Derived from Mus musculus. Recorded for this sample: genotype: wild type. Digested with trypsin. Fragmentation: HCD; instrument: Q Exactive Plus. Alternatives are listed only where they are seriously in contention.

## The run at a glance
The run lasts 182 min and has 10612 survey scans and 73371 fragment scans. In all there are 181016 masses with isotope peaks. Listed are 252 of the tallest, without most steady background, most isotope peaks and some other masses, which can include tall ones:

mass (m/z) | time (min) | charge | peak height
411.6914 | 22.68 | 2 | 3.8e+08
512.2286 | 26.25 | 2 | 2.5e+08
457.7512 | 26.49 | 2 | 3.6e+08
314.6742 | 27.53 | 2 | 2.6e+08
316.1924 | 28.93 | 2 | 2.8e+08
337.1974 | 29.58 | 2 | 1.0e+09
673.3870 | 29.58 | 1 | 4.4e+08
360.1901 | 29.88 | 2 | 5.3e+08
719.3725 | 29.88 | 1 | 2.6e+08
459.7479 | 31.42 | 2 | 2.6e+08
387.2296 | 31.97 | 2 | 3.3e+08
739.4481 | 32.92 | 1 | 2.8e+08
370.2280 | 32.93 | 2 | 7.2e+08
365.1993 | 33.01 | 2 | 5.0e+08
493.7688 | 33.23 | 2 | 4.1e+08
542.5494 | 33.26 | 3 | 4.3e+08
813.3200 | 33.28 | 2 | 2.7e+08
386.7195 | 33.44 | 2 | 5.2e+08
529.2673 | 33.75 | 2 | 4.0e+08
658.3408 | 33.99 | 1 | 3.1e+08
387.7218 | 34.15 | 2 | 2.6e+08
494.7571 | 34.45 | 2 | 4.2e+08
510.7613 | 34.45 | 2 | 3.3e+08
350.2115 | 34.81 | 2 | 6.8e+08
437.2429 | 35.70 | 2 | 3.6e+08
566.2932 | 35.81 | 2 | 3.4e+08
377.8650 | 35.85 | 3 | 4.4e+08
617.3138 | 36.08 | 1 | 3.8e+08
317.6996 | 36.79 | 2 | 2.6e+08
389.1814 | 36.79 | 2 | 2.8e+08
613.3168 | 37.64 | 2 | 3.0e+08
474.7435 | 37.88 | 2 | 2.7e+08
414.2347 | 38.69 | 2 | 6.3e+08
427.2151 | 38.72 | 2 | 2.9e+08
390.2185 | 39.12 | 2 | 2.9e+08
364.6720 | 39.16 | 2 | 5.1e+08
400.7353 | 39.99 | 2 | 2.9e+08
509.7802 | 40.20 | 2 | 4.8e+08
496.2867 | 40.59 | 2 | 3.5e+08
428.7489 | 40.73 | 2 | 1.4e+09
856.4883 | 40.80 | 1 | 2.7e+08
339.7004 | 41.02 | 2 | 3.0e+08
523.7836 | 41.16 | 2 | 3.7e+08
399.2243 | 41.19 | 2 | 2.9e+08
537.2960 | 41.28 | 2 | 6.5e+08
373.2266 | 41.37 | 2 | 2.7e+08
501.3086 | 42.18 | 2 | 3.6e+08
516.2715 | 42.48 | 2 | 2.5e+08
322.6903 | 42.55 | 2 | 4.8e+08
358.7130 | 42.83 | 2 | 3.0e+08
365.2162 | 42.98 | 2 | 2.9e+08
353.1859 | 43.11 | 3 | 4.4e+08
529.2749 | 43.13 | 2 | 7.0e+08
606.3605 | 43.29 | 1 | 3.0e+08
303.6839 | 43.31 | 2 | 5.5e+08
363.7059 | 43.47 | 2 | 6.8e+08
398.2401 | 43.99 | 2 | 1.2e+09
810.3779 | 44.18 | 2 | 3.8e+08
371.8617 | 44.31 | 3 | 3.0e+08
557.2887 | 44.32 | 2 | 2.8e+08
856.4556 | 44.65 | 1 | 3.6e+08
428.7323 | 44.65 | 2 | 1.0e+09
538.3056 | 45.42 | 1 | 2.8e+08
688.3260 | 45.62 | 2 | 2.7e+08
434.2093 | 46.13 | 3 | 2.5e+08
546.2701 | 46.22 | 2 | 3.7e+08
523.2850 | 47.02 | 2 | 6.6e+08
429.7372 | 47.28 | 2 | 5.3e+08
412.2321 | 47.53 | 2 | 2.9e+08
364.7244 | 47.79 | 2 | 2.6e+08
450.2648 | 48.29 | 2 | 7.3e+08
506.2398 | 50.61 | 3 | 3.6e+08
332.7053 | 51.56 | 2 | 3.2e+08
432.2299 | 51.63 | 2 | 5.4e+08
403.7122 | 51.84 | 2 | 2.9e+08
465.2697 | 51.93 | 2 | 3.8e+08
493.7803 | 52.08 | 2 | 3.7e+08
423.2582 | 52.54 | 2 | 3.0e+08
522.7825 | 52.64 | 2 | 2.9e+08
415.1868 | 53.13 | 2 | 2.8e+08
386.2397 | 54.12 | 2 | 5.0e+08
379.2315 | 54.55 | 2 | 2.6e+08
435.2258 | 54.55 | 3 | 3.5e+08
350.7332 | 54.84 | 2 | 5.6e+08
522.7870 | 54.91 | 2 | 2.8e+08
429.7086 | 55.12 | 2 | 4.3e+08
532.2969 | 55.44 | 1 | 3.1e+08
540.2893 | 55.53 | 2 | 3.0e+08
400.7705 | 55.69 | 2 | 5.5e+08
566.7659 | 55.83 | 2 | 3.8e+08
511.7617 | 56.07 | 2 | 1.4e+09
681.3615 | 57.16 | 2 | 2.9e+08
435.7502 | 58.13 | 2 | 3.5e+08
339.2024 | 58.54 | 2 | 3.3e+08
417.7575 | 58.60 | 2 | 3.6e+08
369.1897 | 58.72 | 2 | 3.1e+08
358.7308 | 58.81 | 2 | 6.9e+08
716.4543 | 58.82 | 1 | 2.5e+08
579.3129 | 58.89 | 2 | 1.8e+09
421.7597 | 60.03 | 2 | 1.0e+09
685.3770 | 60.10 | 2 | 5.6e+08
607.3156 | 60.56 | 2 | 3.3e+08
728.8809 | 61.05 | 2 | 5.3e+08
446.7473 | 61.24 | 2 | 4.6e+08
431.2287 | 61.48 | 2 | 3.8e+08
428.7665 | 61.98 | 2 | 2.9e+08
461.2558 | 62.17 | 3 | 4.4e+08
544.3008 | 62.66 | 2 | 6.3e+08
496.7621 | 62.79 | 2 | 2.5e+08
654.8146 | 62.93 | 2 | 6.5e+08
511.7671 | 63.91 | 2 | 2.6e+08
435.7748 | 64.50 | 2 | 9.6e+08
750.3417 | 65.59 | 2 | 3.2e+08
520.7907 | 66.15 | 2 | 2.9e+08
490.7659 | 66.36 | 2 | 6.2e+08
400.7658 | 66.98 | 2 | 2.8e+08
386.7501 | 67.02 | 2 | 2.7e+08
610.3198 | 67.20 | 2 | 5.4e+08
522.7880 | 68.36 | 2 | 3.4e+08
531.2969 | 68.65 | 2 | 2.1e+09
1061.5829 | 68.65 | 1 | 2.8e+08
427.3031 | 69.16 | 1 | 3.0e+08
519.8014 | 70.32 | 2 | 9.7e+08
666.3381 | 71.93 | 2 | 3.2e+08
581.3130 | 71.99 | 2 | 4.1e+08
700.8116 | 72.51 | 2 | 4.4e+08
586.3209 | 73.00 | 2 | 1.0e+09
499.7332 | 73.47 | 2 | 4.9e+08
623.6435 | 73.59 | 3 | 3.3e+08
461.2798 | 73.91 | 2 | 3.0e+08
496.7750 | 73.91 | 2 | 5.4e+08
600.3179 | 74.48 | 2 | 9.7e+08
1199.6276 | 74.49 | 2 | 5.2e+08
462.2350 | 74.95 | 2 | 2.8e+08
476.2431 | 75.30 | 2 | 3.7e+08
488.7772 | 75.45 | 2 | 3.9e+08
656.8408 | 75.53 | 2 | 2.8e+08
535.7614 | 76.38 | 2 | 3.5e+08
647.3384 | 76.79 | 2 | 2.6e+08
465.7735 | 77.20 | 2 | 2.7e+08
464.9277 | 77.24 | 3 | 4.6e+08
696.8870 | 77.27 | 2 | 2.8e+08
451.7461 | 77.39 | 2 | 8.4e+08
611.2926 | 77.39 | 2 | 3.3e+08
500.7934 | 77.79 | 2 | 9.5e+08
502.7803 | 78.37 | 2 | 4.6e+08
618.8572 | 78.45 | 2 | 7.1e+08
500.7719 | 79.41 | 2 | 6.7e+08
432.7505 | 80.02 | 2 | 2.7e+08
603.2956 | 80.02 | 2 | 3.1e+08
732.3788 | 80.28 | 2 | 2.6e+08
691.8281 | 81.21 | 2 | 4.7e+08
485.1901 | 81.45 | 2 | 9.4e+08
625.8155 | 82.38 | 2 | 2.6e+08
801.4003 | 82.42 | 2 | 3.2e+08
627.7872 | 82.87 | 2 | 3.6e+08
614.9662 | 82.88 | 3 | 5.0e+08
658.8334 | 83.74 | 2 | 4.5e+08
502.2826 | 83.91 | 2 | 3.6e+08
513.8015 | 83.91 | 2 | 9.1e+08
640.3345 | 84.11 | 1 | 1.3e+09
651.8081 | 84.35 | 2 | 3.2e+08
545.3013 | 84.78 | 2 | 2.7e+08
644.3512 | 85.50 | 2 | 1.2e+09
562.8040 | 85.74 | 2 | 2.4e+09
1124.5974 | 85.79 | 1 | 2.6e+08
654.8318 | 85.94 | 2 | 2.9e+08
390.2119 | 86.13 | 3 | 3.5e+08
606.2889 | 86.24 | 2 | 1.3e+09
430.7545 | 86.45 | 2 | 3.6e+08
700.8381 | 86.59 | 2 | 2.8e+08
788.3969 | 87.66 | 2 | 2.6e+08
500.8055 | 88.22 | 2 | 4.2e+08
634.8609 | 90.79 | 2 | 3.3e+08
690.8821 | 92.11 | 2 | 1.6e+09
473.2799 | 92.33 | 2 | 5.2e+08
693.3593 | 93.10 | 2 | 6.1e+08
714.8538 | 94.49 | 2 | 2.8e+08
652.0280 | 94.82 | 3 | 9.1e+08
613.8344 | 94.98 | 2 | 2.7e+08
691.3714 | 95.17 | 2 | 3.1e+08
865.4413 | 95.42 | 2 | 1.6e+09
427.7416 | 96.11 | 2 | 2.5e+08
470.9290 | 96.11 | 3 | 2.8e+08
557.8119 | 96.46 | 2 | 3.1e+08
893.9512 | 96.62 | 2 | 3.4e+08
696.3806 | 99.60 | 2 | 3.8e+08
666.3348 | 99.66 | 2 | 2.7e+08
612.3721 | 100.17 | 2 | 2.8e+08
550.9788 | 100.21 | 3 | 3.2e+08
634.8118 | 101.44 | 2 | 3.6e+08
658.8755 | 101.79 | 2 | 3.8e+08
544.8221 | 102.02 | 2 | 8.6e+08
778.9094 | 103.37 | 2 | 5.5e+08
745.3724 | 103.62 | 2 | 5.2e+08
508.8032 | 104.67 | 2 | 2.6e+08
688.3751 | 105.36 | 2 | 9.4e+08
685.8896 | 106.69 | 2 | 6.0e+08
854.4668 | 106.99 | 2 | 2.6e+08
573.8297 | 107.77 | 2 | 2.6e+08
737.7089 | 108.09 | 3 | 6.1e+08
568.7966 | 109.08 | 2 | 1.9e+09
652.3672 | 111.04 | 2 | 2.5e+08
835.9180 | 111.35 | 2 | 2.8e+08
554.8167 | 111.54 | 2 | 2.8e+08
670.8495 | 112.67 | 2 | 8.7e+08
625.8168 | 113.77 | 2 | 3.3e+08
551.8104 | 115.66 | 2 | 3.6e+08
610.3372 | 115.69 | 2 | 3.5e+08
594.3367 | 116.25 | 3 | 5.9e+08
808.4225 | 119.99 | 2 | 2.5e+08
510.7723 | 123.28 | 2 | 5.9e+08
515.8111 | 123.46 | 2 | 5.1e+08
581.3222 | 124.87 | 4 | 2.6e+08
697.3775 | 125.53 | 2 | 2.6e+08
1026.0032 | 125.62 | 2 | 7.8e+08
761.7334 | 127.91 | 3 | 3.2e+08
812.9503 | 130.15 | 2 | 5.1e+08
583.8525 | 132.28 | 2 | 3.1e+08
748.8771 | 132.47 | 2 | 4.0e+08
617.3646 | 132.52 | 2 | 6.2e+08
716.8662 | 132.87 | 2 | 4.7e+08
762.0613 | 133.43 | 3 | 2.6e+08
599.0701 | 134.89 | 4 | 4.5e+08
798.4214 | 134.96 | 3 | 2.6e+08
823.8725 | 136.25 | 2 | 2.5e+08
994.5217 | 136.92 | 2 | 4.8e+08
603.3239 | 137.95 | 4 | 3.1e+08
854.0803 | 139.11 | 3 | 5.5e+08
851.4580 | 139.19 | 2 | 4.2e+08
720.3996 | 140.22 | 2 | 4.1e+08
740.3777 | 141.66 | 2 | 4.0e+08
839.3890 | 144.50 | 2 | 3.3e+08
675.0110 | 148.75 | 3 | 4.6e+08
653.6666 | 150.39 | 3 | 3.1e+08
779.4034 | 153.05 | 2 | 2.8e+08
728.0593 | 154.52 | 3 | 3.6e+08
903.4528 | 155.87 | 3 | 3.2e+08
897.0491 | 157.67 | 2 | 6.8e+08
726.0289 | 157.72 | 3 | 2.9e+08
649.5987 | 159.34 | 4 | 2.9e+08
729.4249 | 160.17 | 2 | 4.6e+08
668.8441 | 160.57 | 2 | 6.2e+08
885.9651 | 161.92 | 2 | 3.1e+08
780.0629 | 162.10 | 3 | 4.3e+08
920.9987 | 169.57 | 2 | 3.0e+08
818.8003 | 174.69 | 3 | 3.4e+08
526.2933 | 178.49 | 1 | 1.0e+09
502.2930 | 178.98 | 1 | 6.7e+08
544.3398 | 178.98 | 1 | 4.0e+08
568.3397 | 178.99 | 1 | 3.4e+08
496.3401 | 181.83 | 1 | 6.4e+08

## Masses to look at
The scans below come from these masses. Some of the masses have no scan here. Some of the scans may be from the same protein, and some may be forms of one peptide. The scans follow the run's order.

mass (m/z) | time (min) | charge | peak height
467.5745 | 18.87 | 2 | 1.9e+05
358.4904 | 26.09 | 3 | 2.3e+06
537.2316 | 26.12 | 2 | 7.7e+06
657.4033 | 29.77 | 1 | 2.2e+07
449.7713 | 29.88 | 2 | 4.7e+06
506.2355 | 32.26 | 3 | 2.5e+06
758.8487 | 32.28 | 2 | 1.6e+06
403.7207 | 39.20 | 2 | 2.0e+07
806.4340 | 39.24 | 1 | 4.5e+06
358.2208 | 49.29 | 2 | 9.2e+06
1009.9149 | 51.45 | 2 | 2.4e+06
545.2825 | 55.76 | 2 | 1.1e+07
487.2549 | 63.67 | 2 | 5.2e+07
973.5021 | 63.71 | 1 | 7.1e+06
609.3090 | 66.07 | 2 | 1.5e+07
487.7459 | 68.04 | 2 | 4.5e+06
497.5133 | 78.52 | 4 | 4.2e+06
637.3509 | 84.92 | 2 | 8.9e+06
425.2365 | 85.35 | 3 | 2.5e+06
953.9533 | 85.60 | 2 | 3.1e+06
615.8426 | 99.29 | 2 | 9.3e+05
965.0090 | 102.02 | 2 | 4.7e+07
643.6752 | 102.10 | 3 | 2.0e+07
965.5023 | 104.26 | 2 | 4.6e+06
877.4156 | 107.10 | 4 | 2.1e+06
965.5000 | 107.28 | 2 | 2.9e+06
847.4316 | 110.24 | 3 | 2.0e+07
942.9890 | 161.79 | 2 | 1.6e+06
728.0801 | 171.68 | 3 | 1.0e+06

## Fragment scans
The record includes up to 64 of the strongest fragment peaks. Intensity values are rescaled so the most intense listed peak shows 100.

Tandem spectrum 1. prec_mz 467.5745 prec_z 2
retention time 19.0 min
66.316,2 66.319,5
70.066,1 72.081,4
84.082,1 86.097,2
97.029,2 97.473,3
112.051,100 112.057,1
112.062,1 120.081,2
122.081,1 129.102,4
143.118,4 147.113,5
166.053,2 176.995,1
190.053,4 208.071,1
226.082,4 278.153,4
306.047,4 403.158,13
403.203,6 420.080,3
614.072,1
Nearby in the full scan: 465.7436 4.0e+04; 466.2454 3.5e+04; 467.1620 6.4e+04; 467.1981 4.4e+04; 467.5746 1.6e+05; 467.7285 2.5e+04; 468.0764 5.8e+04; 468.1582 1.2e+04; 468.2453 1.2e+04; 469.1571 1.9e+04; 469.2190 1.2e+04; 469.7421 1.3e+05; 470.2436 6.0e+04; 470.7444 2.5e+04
What each peak is: no assignments
Likeliest peptide: unknown

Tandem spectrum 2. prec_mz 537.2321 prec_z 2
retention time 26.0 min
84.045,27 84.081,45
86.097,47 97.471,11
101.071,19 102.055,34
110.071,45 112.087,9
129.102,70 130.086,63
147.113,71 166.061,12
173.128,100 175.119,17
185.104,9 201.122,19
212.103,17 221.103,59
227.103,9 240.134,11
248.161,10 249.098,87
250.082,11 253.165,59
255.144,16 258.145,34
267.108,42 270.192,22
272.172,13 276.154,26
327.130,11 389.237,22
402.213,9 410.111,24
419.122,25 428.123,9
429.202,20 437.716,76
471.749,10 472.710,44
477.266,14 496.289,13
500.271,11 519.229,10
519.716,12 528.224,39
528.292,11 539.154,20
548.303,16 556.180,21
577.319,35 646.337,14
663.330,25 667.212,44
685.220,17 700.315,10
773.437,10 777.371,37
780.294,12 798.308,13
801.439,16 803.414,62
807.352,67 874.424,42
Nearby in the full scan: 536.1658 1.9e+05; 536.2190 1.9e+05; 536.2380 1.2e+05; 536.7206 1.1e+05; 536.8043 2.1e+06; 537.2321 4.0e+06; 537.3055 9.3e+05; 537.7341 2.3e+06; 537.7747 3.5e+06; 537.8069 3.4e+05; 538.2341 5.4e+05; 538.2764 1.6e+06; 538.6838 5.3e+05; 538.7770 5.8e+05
What each peak is: 147.113 y1; 276.154 y2; 389.237 y3; 807.352 y6; 472.710 y7(2+); 267.108 b2; 556.180 b4; 685.220 b5; 798.308 b6; 129.102 y1-H2O; 130.086 y1-NH3; 258.145 y2-H2O; 500.271 y4-H2O; 249.098 b2-H2O; 667.212 b5-H2O; 780.294 b6-H2O; 102.055 a1; 528.224 precursor-H2O(2+); 419.122 int(C(+57.02)EQ(+0.98)); 84.045 immonium E-H2O; 84.081 immonium K-NH3; 86.097 immonium L/I; 110.071 immonium H
Likeliest peptide: EHC(+57.02)EQ(+0.98)LEK (0.98)
From: Cytochrome b-c1 complex subunit 6, mitochondrial (Uqcrh, P99028)

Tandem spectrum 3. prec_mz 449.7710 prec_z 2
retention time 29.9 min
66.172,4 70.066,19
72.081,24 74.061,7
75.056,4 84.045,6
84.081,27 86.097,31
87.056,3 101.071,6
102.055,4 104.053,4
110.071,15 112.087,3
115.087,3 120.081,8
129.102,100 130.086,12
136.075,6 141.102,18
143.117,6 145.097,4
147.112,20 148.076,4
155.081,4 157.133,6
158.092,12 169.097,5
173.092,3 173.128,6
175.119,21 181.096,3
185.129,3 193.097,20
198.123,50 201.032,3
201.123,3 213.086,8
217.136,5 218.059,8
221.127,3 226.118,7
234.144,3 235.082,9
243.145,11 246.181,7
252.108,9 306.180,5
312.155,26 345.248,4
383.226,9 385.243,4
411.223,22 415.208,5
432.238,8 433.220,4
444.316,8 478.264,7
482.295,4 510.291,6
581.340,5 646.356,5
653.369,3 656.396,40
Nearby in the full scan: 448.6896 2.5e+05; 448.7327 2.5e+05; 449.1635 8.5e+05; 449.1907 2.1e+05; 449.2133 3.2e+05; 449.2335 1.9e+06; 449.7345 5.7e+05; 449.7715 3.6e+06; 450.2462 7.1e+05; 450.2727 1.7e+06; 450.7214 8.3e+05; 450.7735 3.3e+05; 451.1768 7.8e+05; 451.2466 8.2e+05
What each peak is: 147.112 y1; 246.181 y2; 345.248 y3; 444.316 y4; 656.396 y6; 243.145 b2; 129.102 y1-H2O; 130.086 y1-NH3; 226.118 b2-NH3; 87.056 a1; 312.155 int(PDV); 411.223 int(PDVV); 510.291 int(PDVVV); 70.066 immonium P; 72.081 immonium V; 84.081 immonium K-NH3
Likeliest peptide: (+57.02)-GKPDVVVK (0.55); alternatively GK(+57.02)PDVVVK (0.20); alternatively other (0.25)
The peaks do not settle the modification site.
From: Acetyl-CoA acetyltransferase, mitochondrial (Acat1, Q8QZT1), if the peptide is right

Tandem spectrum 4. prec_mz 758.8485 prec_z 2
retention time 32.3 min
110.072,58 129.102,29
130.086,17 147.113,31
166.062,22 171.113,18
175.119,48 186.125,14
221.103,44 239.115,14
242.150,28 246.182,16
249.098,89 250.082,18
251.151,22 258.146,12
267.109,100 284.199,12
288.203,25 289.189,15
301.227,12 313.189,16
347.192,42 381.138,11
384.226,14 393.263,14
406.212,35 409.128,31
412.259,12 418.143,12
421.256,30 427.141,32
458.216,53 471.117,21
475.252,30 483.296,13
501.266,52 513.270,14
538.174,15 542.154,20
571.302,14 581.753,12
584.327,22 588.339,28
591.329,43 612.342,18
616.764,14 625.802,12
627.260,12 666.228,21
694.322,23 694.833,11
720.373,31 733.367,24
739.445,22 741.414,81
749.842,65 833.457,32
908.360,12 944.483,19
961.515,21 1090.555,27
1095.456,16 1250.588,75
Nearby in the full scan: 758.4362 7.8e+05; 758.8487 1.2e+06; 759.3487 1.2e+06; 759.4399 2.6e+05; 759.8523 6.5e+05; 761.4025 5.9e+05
Against scan 2, this peptide measures about 443.23 Da heavier. The peaks in common include scan 2's b2 and y1. Moved by the same mass, divided by the ion's charge: scan 2's y6 to 1250.588 (y9 here), y7(2+) to 694.322 (y10(2+) here).
What each peak is: 147.113 y1; 246.182 y2; 406.212 y3; 591.329 y4; 720.373 y5; 833.457 y6; 961.515 y7; 1090.555 y8; 1250.588 y9; 625.802 y9(2+); 694.322 y10(2+); 267.109 b2; 427.141 b3; 129.102 y1-H2O; 130.086 y1-NH3; 944.483 y7-NH3; 249.098 b2-H2O; 409.128 b3-H2O; 538.174 b4-H2O; 666.228 b5-H2O; 908.360 b7-H2O; 627.260 b9-H2O(2+); 239.115 a2; 749.842 precursor-H2O(2+); 242.150 int(QL); 418.143 int(C(+57.02)EQ); 110.072 immonium H
Likeliest peptide: EHC(+57.02)EQLEK(+57.02)C(+57.02)VK (0.90)
From: Cytochrome b-c1 complex subunit 6, mitochondrial (Uqcrh, P99028)

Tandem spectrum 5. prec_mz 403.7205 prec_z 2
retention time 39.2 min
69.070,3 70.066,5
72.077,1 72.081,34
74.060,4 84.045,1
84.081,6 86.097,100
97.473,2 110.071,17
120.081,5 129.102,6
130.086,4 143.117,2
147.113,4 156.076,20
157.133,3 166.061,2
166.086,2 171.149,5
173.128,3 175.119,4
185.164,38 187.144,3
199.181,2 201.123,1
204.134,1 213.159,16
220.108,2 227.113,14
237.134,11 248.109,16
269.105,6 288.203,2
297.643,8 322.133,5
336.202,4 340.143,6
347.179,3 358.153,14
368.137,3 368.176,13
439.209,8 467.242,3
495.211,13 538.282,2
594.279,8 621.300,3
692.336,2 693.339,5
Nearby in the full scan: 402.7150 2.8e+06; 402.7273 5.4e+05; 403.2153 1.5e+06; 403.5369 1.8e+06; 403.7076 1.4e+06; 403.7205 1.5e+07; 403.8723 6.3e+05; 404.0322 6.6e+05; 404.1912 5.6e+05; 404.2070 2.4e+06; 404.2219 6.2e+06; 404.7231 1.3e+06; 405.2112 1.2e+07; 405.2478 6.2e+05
What each peak is: 156.076 y1; 227.113 y2; 358.153 y3; 495.211 y4; 248.109 y4(2+); 594.279 y5; 297.643 y5(2+); 347.179 y6(2+); 213.159 b2; 340.143 y3-H2O; 185.164 a2; 237.134 int(VH); 269.105 int(HM); 336.202 int(VVH); 368.176 int(VHM); 439.209 int(VHMA); 467.242 int(VVHM); 72.081 immonium V; 86.097 immonium L/I; 110.071 immonium H
Likeliest peptide: IVVHMAH (0.99)
From: Acetyl-CoA acetyltransferase, mitochondrial (Acat1, Q8QZT1)

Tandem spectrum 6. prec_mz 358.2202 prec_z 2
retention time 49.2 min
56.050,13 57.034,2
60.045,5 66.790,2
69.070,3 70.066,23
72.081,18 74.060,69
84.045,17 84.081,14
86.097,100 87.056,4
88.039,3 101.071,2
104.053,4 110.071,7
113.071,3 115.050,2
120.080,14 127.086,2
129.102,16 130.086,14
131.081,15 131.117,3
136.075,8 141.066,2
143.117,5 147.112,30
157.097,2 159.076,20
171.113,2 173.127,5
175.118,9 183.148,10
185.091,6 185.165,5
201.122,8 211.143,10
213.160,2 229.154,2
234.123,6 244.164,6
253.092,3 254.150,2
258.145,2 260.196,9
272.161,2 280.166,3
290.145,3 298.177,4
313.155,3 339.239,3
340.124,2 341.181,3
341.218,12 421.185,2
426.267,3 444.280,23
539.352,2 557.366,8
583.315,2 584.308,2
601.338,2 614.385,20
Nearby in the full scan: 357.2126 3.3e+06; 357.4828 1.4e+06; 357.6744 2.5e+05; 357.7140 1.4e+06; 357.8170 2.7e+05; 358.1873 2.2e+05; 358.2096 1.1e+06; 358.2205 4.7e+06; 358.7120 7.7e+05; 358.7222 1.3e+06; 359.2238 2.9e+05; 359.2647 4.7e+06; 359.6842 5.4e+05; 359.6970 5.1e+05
What each peak is: 147.112 y1; 260.196 y2; 444.280 y4; 557.366 y5; 614.385 y6; 159.076 b2; 272.161 b3; 129.102 y1-H2O; 130.086 y1-NH3; 339.239 y3-H2O; 426.267 y4-H2O; 539.352 y5-H2O; 141.066 b2-H2O; 254.150 b3-H2O; 341.181 b4-H2O; 74.060 a1; 131.081 a2; 244.164 a3; 143.117 int(GL-CO); 157.097 int(SP-CO); 171.113 int(GL); 173.127 int(LS-CO); 183.148 int(PI-CO); 185.091 int(SP); 201.122 int(LS); 211.143 int(PI); 258.145 int(GLS); 280.166 int(LSP-H2O); 298.177 int(LSP); 60.045 immonium S; 70.066 immonium P; 84.081 immonium K-NH3; 86.097 immonium L/I
Likeliest peptide: TGLSPIK (0.80); alternatively TGLSPLK (0.20)
Leucine and isoleucine cannot be told apart here.
From: Prostaglandin reductase-3 (Ptgr3, Q8BGC4) (or a close relative)

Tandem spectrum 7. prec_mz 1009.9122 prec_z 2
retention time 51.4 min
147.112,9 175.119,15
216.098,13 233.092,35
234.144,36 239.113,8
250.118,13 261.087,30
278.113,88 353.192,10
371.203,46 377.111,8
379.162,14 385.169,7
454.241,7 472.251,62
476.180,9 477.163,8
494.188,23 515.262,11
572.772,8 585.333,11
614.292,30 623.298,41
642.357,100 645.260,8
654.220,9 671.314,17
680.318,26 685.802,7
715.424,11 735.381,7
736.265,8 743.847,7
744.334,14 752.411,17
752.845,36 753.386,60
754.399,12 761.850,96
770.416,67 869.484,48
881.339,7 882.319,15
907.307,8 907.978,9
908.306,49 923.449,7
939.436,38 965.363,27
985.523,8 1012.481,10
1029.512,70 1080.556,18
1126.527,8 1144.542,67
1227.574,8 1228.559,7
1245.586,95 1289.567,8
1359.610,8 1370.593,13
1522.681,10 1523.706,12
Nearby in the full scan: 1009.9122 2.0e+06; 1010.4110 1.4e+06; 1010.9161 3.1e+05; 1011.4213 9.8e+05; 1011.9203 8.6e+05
What each peak is: no assignments
Likeliest peptide: not identified

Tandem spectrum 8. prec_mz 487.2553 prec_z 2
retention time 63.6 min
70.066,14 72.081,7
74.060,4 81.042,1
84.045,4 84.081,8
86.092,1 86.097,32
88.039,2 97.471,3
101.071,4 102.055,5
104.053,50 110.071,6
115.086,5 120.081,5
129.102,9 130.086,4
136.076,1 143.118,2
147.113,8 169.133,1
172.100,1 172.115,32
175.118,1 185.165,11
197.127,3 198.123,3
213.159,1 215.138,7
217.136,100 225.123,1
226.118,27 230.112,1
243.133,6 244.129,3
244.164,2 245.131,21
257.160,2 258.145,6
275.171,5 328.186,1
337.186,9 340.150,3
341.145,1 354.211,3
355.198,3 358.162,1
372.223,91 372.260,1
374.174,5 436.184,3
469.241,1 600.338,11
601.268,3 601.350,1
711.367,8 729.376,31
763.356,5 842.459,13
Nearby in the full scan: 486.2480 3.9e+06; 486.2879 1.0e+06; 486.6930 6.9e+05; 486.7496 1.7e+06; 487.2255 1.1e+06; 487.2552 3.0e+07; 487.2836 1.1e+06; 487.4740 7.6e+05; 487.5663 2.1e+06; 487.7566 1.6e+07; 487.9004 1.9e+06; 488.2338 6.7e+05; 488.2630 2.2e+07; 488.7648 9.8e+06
What each peak is: 147.113 y1; 275.171 y2; 372.223 y3; 244.129 y4(2+); 600.338 y5; 729.376 y6; 842.459 y7; 245.131 b2; 374.174 b3; 129.102 y1-H2O; 130.086 y1-NH3; 257.160 y2-H2O; 258.145 y2-NH3; 354.211 y3-H2O; 355.198 y3-NH3; 469.241 y4-H2O; 711.367 y6-H2O; 217.136 a2; 198.123 int(PQ-CO); 215.138 int(LE-CO); 225.123 int(LE-H2O); 226.118 int(PQ); 243.133 int(LE); 340.150 int(EID-H2O); 341.145 int(DPQ); 358.162 int(EID); 70.066 immonium P; 84.045 immonium E-H2O; 84.081 immonium K-NH3; 86.097 immonium L/I; 88.039 immonium D; 101.071 immonium Q; 102.055 immonium E; 104.053 immonium M
Likeliest peptide: MLEIDPQK (0.99)
From: Acetyl-CoA acetyltransferase, mitochondrial (Acat1, Q8QZT1)

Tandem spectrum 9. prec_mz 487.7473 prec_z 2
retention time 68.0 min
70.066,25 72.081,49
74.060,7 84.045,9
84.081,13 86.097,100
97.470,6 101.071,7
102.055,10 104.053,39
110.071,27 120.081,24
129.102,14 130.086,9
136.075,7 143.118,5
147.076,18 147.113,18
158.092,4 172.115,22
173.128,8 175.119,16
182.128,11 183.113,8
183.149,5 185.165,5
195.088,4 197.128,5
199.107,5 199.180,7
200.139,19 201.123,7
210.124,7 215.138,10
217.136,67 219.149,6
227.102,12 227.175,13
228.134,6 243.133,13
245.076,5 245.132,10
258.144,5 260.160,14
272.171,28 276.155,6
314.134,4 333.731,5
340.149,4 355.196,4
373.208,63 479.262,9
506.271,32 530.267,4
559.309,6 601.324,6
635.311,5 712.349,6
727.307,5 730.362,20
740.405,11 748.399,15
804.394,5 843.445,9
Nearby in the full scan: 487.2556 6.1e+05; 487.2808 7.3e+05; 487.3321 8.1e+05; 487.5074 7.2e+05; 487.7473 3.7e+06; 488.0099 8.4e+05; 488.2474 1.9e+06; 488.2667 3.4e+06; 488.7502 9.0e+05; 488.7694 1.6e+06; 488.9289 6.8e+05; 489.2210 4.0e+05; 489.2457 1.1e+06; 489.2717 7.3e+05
Compared with scan 8, this peptide measures about 0.98 Da heavier. Recurring here: that scan's b2 and y1. Shifted by that mass: scan 8's y2 to 276.155, y3 to 373.208, y5 to 601.324, y6 to 730.362, y7 to 843.445.
What each peak is: 147.113 y1; 276.155 y2; 373.208 y3; 601.324 y5; 730.362 y6; 843.445 y7; 245.132 b2; 129.102 y1-H2O; 130.086 y1-NH3; 258.144 y2-H2O; 355.196 y3-H2O; 712.349 y6-H2O; 217.136 a2; 199.107 int(PQ(+0.98)-CO); 215.138 int(LE-CO); 227.102 int(PQ(+0.98)); 243.133 int(LE); 70.066 immonium P; 84.045 immonium E-H2O; 84.081 immonium K-NH3; 86.097 immonium L/I; 102.055 immonium E; 104.053 immonium M
Likeliest peptide: MLEIDPQ(+0.98)K (0.99)
From: Acetyl-CoA acetyltransferase, mitochondrial (Acat1, Q8QZT1)

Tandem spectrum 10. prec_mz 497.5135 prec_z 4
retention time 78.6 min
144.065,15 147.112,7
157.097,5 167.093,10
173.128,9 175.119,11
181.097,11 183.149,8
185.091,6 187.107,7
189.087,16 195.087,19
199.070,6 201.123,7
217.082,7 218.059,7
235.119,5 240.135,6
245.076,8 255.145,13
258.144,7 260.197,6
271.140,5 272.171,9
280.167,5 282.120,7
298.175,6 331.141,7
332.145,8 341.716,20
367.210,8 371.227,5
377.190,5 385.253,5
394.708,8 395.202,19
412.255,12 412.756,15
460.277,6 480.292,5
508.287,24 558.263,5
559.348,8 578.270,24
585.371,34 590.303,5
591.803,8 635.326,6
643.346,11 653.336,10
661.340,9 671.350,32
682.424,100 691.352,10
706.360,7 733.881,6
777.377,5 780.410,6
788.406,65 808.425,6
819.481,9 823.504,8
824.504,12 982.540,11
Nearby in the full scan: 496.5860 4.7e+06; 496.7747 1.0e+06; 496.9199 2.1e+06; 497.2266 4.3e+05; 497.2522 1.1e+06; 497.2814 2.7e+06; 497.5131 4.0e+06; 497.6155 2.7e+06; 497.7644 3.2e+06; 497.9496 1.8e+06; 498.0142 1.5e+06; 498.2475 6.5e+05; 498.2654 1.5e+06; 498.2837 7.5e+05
What each peak is: 175.119 y1; 578.270 y6; 691.352 y7; 788.406 y8; 394.708 y8(2+); 591.803 y12(2+); 733.881 y16(2+); 157.097 b1; 271.140 b2; 635.326 b6; 706.360 b7; 240.135 int(AVS-H2O); 258.144 int(AVS); 371.227 int(AVSL); 395.202 int(SLGH)
Likeliest peptide: (+57.02)-VNIHGGAVSLGHPIGMSGAR (0.80); alternatively other (0.20)
From: Acetyl-CoA acetyltransferase, mitochondrial (Acat1, Q8QZT1), if the peptide is right

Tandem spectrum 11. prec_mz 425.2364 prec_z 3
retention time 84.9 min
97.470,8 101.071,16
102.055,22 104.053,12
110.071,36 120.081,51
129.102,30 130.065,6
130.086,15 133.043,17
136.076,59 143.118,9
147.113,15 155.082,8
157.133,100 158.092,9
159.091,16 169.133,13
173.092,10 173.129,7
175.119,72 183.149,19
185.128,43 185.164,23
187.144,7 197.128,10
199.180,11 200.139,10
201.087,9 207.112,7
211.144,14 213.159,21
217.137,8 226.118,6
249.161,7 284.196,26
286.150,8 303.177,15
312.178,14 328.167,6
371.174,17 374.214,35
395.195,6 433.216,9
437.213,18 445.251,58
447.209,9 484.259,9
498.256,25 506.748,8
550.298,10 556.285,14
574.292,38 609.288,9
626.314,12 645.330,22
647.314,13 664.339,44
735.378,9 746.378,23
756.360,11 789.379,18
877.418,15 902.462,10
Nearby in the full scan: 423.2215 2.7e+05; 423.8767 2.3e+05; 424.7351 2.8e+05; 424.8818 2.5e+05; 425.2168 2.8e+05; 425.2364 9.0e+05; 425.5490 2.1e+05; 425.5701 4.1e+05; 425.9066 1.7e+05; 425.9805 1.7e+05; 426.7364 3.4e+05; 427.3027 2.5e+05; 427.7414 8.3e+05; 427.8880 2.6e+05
What each peak is: 175.119 y1; 303.177 y2; 374.214 y3; 445.251 y4; 574.292 y5; 645.330 y6; 746.378 y7; 877.418 y8; 185.128 b2; 284.196 b3; 158.092 y1-NH3; 286.150 y2-NH3; 556.285 y5-H2O; 157.133 a2; 101.071 immonium Q; 102.055 immonium E; 104.053 immonium M
Likeliest peptide: ALVLMTAEAAQR (0.99)
From: Acetyl-CoA acetyltransferase, mitochondrial (Acat1, Q8QZT1)

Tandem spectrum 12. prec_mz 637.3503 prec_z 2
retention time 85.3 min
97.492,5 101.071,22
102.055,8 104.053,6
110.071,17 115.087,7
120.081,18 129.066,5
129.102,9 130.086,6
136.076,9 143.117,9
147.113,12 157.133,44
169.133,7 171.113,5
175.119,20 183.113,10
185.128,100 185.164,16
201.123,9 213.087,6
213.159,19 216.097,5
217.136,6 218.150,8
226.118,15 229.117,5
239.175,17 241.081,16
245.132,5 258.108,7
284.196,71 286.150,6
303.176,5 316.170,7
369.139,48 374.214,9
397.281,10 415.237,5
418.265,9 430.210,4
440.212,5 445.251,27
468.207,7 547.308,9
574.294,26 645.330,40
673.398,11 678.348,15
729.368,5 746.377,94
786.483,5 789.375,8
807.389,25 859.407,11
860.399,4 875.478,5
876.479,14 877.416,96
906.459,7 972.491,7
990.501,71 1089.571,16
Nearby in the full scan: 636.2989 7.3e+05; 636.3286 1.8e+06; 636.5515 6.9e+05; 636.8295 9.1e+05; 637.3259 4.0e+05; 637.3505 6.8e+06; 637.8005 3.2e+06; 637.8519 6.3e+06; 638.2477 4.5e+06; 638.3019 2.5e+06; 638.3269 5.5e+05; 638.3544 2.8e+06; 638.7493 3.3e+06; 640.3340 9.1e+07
The same neutral mass as scan 11, at another charge and at about the same time. The peaks in common include scan 11's y1, y2, y3, y4, y5, y6, y7 and y8.
What each peak is: 175.119 y1; 303.176 y2; 374.214 y3; 445.251 y4; 574.294 y5; 645.330 y6; 746.377 y7; 877.416 y8; 990.501 y9; 1089.571 y10; 185.128 b2; 284.196 b3; 397.281 b4; 286.150 y2-NH3; 859.407 y8-H2O; 430.210 y8-H2O(2+); 972.491 y9-H2O; 157.133 a2; 185.164 int(LV-CO); 213.159 int(LV); 217.136 int(LM-CO); 245.132 int(LM); 101.071 immonium Q; 102.055 immonium E; 104.053 immonium M
Likeliest peptide: ALVLMTAEAAQR (0.99)
From: Acetyl-CoA acetyltransferase, mitochondrial (Acat1, Q8QZT1)

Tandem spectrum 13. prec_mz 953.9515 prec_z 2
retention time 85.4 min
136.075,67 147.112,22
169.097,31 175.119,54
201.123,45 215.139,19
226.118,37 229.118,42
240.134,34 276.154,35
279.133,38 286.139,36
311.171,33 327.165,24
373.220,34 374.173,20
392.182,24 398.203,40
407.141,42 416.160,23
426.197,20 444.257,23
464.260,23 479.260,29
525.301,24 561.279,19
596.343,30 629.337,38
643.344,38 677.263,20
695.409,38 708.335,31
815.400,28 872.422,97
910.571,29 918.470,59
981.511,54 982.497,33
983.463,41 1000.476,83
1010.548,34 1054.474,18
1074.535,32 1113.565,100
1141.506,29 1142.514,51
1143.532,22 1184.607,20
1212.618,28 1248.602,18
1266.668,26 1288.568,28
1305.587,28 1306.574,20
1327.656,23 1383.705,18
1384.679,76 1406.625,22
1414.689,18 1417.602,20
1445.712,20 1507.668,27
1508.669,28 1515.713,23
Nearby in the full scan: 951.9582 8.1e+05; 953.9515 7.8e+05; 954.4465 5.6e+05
What each peak is: 175.119 y1; 373.220 y3; 444.257 y4; 629.337 y6; 815.400 y8; 872.422 y9; 1000.476 y10; 1113.565 y11; 1327.656 y13; 1384.679 y14; 1515.713 y15; 229.118 b2; 392.182 b3; 374.173 b3-H2O; 677.263 b6-H2O; 201.123 a2; 398.203 int(QAPT); 136.075 immonium Y
Likeliest peptide: EVYMGN(+0.98)VIQGGEGQAPTR (0.99)
From: Acetyl-CoA acetyltransferase, mitochondrial (Acat1, Q8QZT1)

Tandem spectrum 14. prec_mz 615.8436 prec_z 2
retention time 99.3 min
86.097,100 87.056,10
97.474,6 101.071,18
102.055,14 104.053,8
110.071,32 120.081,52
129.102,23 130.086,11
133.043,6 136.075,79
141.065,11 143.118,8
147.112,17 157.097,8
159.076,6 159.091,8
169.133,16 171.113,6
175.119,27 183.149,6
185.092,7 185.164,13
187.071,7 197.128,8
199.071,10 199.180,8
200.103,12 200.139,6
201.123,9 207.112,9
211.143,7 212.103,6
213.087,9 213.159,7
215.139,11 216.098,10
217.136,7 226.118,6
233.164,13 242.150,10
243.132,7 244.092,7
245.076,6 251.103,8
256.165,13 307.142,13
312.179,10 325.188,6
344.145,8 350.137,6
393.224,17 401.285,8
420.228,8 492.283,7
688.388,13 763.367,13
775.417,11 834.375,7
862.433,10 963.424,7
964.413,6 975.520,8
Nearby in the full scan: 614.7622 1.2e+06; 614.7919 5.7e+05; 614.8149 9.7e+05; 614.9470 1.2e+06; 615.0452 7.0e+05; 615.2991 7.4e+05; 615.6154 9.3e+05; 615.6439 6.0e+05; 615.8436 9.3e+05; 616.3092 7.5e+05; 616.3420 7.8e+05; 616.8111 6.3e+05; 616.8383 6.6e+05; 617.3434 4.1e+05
What each peak is: 147.112 y1; 307.142 y2; 420.228 y3; 763.367 y6; 862.433 y7; 975.520 y8; 157.097 b2; 256.165 b3; 130.086 y1-NH3; 129.102 a2; 344.145 int(VDE); 86.097 immonium L/I; 102.055 immonium E; 133.043 immonium C(cam)
Likeliest peptide: VGVLVDEVIC(+57.02)K (0.99)
From: SLIT and NTRK-like protein 5 (Slitrk5, Q810B7)

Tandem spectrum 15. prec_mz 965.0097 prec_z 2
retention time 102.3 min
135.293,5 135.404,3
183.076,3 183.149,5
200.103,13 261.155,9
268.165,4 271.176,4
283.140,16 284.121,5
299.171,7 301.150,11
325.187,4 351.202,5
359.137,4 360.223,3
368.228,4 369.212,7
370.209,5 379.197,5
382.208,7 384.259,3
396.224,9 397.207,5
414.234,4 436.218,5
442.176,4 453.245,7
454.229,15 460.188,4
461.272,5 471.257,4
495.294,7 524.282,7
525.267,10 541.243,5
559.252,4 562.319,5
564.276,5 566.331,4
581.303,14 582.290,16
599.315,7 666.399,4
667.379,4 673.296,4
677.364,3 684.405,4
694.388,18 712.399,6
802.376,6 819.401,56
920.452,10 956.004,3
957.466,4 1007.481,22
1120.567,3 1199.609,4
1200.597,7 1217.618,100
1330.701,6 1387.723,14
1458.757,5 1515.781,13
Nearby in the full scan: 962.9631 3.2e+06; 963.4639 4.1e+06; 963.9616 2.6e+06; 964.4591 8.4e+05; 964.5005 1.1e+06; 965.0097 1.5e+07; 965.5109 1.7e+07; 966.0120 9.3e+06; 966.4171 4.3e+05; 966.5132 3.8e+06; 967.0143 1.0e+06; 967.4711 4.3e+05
What each peak is: 261.155 y2; 360.223 y3; 461.272 y4; 562.319 y5; 819.401 y7; 920.452 y8; 1007.481 y9; 1120.567 y10; 1217.618 y11; 1330.701 y12; 1387.723 y13; 1458.757 y14; 1515.781 y15; 200.103 b2; 301.150 b3; 414.234 b4; 471.257 b5; 599.315 b7; 712.399 b8; 802.376 y7-NH3; 1199.609 y11-H2O; 1200.597 y11-NH3; 183.076 b2-NH3; 283.140 b3-H2O; 284.121 b3-NH3; 396.224 b4-H2O; 397.207 b4-NH3; 453.245 b5-H2O; 454.229 b5-NH3; 524.282 b6-H2O; 525.267 b6-NH3; 581.303 b7-H2O; 582.290 b7-NH3; 694.388 b8-H2O; 684.405 a8; 956.004 precursor-H2O(2+); 268.165 int(GLP); 299.171 int(LGAG); 359.137 int(TPC(+57.02)); 460.188 int(TPC(+57.02)T); 559.252 int(PC(+57.02)TTV); 673.296 int(PC(+57.02)TTVN)
Likeliest peptide: QATLGAGLPISTPC(+57.02)TTVNK (0.99)
From: Acetyl-CoA acetyltransferase, mitochondrial (Acat1, Q8QZT1)

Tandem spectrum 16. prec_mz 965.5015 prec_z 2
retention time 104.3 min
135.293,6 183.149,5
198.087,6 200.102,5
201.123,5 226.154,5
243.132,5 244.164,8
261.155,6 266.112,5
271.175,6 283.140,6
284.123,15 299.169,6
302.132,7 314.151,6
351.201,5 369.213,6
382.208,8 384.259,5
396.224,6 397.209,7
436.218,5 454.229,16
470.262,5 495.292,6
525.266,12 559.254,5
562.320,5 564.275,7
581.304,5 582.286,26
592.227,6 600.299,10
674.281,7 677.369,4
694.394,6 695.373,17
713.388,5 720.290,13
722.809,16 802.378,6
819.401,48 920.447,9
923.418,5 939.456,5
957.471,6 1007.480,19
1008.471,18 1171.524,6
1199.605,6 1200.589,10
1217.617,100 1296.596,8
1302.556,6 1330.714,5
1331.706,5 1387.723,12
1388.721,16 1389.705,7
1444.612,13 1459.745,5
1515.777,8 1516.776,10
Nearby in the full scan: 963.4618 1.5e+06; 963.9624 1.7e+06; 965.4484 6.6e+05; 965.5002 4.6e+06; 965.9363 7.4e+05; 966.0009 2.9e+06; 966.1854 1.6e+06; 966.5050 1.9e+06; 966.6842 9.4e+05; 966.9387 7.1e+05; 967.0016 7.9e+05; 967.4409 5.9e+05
What each peak is: 261.155 y2; 562.320 y5; 819.401 y7; 920.447 y8; 1007.480 y9; 1217.617 y11; 1330.714 y12; 1387.723 y13; 1515.777 y15; 200.102 b2; 802.378 y7-NH3; 1199.605 y11-H2O; 1200.589 y11-NH3; 600.299 y11-H2O(2+); 283.140 b3-H2O; 284.123 b3-NH3; 396.224 b4-H2O; 397.209 b4-NH3; 454.229 b5-NH3; 525.266 b6-NH3; 581.304 b7-H2O; 582.286 b7-NH3; 694.394 b8-H2O; 695.373 b8-NH3; 201.123 int(IS); 299.169 int(LGAG); 559.254 int(PC(+57.02)TTV); 1331.706 y12 isotope; 1388.721 y13 isotope; 1516.776 y15 isotope
Likeliest peptide: QATLGAGLPISTPC(+57.02)TTVNK selected as M+1 (0.45); alternatively Q(+0.98)ATLGAGLPISTPC(+57.02)TTVNK (0.30); alternatively other (0.25)
The 1 Da shift has two readings: isotope or deamidation.
From: Acetyl-CoA acetyltransferase, mitochondrial (Acat1, Q8QZT1), if the peptide is right

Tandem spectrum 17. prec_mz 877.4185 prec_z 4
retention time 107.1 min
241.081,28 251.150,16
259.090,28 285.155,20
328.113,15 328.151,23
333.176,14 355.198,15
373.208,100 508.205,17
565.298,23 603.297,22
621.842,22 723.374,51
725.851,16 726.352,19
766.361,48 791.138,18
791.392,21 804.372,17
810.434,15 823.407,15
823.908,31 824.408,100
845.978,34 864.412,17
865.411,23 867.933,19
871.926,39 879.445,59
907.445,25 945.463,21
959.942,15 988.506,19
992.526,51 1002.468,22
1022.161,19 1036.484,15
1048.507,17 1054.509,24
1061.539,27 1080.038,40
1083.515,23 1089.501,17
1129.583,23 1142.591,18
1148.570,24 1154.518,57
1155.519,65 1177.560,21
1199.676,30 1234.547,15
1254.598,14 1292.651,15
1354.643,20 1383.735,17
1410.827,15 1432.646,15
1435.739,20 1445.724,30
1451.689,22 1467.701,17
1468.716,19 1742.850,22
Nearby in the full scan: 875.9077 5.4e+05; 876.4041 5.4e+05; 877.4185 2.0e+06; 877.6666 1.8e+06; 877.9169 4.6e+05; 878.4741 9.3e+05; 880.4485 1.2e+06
What each peak is: 373.208 y3; 603.297 y5; 766.361 y6; 879.445 y7; 992.526 y8; 1129.583 y9; 565.298 y9(2+); 621.842 y10(2+); 823.407 y14(2+); 1742.850 y15; 871.926 y15(2+); 907.445 y16(2+); 1080.038 y19(2+); 1148.570 y20(2+); 864.412 y23(3+); 259.090 b2; 355.198 y3-H2O; 241.081 b2-H2O; 328.113 b3-H2O; 328.151 int(PTE); 823.908 y14(2+) isotope
Likeliest peptide: EESPTELESAHHPFTAPNSSDIHLLYTEPEK selected as M+1 (0.90)
From: Aspartate--tRNA ligase, mitochondrial (Dars2, Q8BIP0)

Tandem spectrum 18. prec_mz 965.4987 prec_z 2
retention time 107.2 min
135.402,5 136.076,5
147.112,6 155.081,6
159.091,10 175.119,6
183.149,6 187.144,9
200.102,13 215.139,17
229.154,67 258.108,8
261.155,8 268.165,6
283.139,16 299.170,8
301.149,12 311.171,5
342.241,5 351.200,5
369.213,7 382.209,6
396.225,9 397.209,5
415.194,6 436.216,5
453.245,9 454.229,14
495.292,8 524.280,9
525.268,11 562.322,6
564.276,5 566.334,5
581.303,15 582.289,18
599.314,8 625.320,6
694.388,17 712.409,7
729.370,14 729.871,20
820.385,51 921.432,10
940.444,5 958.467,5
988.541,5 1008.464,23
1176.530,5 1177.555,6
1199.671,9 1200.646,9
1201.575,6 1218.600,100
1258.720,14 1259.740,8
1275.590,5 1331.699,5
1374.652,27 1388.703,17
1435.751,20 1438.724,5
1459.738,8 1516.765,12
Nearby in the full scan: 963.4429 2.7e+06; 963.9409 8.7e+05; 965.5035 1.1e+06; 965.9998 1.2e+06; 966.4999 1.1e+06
What each peak is: no assignments
Likeliest peptide: no reliable match

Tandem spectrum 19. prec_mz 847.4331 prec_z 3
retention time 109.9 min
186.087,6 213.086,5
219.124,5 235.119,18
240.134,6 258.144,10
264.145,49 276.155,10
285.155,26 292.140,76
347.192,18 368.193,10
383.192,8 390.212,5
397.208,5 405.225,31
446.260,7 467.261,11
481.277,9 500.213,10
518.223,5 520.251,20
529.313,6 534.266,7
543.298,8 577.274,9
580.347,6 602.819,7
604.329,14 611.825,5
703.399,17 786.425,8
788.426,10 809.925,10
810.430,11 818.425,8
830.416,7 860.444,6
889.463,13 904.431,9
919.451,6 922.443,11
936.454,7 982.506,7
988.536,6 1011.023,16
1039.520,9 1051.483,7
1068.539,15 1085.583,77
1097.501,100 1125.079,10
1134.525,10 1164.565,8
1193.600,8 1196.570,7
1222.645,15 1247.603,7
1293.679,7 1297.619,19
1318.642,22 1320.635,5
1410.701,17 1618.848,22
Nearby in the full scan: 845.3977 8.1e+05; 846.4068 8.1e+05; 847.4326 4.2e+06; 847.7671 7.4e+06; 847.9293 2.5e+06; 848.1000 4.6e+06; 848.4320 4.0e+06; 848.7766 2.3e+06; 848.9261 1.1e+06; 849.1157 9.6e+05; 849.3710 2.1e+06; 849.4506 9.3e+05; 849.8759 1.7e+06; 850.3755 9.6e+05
What each peak is: 988.536 y8; 1085.583 y9; 543.298 y9(2+); 1222.645 y10; 611.825 y10(2+); 1068.539 y9-NH3; 602.819 y10-H2O(2+)
Likeliest peptide: DLNATFQTEKIGHPHGLQ(+0.98)ITYR (0.50); alternatively other (0.50)
From: Arf-GAP with dual PH domain-containing protein 2 (Adap2, Q8R2V5), if the peptide is right

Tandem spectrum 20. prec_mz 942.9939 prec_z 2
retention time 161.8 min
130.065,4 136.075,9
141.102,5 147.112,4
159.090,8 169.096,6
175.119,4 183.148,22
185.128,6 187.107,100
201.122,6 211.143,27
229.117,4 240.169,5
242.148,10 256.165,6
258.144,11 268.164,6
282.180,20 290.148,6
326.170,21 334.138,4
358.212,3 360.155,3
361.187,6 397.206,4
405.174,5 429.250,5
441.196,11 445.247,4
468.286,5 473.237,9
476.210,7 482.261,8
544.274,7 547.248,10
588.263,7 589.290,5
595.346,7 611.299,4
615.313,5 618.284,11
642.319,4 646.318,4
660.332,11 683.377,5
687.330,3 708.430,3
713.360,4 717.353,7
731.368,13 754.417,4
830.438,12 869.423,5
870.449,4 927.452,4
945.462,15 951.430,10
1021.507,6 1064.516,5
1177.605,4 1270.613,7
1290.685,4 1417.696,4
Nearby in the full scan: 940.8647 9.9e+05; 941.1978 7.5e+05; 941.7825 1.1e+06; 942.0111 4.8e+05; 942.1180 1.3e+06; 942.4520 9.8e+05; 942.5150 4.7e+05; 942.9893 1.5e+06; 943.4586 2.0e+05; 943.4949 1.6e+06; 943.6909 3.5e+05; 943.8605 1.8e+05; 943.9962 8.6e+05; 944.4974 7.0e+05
What each peak is: 187.107 y2; 258.144 y3; 185.128 b2; 256.165 b3; 589.290 b6; 660.332 b7; 731.368 b8; 830.438 b9; 945.462 b10; 1417.696 b14; 169.096 y2-H2O; 642.319 b7-H2O; 713.360 b8-H2O; 927.452 b10-H2O; 242.148 int(AAV); 282.180 int(PLA); 290.148 int(AAF); 326.170 int(DPI); 334.138 int(FAD); 358.212 int(FPL); 360.155 int(DFP); 361.187 int(AAFA); 405.174 int(AFAD); 429.250 int(FPLA); 441.196 int(DPID); 473.237 int(PIDF); 683.377 int(PIDFPL)
Likeliest peptide: IAAFADAAVDPIDFPLAPA (0.99)
From: Acetyl-CoA acetyltransferase, mitochondrial (Acat1, Q8QZT1)

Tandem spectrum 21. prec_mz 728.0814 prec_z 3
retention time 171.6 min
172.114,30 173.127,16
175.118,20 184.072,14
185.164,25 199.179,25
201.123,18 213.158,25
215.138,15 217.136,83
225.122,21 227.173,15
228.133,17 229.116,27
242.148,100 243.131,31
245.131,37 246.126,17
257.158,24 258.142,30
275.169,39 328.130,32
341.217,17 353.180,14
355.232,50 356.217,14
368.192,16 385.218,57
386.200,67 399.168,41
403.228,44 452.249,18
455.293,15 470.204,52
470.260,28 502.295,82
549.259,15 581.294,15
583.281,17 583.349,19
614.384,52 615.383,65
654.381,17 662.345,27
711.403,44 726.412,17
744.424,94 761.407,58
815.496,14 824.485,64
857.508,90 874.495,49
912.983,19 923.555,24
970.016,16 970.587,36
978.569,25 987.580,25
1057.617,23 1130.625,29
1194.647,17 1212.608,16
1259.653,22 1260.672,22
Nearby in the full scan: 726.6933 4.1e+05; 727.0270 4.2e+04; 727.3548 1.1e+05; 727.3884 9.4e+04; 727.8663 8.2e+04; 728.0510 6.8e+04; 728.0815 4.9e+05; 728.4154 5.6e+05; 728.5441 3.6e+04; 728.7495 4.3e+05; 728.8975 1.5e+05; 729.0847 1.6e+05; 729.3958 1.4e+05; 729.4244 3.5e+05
What each peak is: 275.169 y2; 403.228 y3; 502.295 y4; 615.383 y5; 744.424 y6; 857.508 y7; 970.587 y8; 1130.625 y9; 1259.653 y10; 242.148 b2; 355.232 b3; 583.349 b5; 654.381 b6; 711.403 b7; 824.485 b8; 923.555 b9; 1212.608 b11; 257.158 y2-H2O; 258.142 y2-NH3; 385.218 y3-H2O; 386.200 y3-NH3; 726.412 y6-H2O; 225.122 b2-NH3; 185.164 int(LV-CO); 199.179 int(LL-CO); 201.123 int(VE-CO); 213.158 int(LV); 215.138 int(LE-CO); 227.173 int(LL); 228.133 int(VQ); 229.116 int(VE); 243.131 int(LE); 341.217 int(QLV); 356.217 int(LLE); 470.260 int(QLVE)
Likeliest peptide: LQLVEAGLVEC(+57.02)LLEIVQQK (0.90)
From: Rap1 GTPase-GDP dissociation stimulator 1 (Rap1gds1, E9Q912)

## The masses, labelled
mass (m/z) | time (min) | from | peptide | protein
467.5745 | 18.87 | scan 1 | unassigned | -
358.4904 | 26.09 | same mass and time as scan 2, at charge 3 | EHC(+57.02)EQ(+0.98)LEK | Uqcrh
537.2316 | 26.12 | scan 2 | EHC(+57.02)EQ(+0.98)LEK | Uqcrh
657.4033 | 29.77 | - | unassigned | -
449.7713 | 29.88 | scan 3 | (+57.02)-GKPDVVVK (uncertain) | Acat1, if the peptide is right
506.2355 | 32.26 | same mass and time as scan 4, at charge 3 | EHC(+57.02)EQLEK(+57.02)C(+57.02)VK | Uqcrh
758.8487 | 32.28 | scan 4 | EHC(+57.02)EQLEK(+57.02)C(+57.02)VK | Uqcrh
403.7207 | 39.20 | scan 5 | IVVHMAH | Acat1
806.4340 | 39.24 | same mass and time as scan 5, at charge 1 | IVVHMAH | Acat1
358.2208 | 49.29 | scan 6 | TGLSPIK (I or L uncertain) | Ptgr3 (or a close relative)
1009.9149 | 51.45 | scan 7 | unassigned | -
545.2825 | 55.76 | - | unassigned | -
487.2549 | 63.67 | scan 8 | MLEIDPQK | Acat1
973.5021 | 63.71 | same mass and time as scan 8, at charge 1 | MLEIDPQK | Acat1
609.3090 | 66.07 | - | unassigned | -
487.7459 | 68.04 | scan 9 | MLEIDPQ(+0.98)K | Acat1
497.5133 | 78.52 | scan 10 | (+57.02)-VNIHGGAVSLGHPIGMSGAR (uncertain) | Acat1, if the peptide is right
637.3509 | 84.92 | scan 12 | ALVLMTAEAAQR | Acat1
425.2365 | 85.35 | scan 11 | ALVLMTAEAAQR | Acat1
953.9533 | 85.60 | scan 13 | EVYMGN(+0.98)VIQGGEGQAPTR | Acat1
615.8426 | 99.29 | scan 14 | VGVLVDEVIC(+57.02)K | Slitrk5
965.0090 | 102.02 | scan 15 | QATLGAGLPISTPC(+57.02)TTVNK | Acat1
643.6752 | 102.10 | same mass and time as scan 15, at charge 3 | QATLGAGLPISTPC(+57.02)TTVNK | Acat1
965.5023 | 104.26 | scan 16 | QATLGAGLPISTPC(+57.02)TTVNK selected as M+1 (only a guess) | Acat1, if the peptide is right
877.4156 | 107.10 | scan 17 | EESPTELESAHHPFTAPNSSDIHLLYTEPEK selected as M+1 | Dars2
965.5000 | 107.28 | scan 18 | unassigned | -
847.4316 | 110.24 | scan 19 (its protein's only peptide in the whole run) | DLNATFQTEKIGHPHGLQ(+0.98)ITYR (uncertain) | Adap2, if the peptide is right (rests on one peptide)
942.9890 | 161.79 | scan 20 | IAAFADAAVDPIDFPLAPA | Acat1
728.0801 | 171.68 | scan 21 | LQLVEAGLVEC(+57.02)LLEIVQQK | Rap1gds1

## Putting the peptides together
- Scans 2 and 4: 2 peptides of Cytochrome b-c1 complex subunit 6, mitochondrial (Uqcrh, P99028). These scans cover residues 33-43 of its 89 residues.
- Scans 5, 8, 9, 11, 12, 13, 15 and 20: 6 peptides of Acetyl-CoA acetyltransferase, mitochondrial (Acat1, Q8QZT1). These scans cover residues 85-121, 289-300, 309-327, 363-370 and 391-397 of its 424 residues. Scans 3, 10 and 16 may belong here too.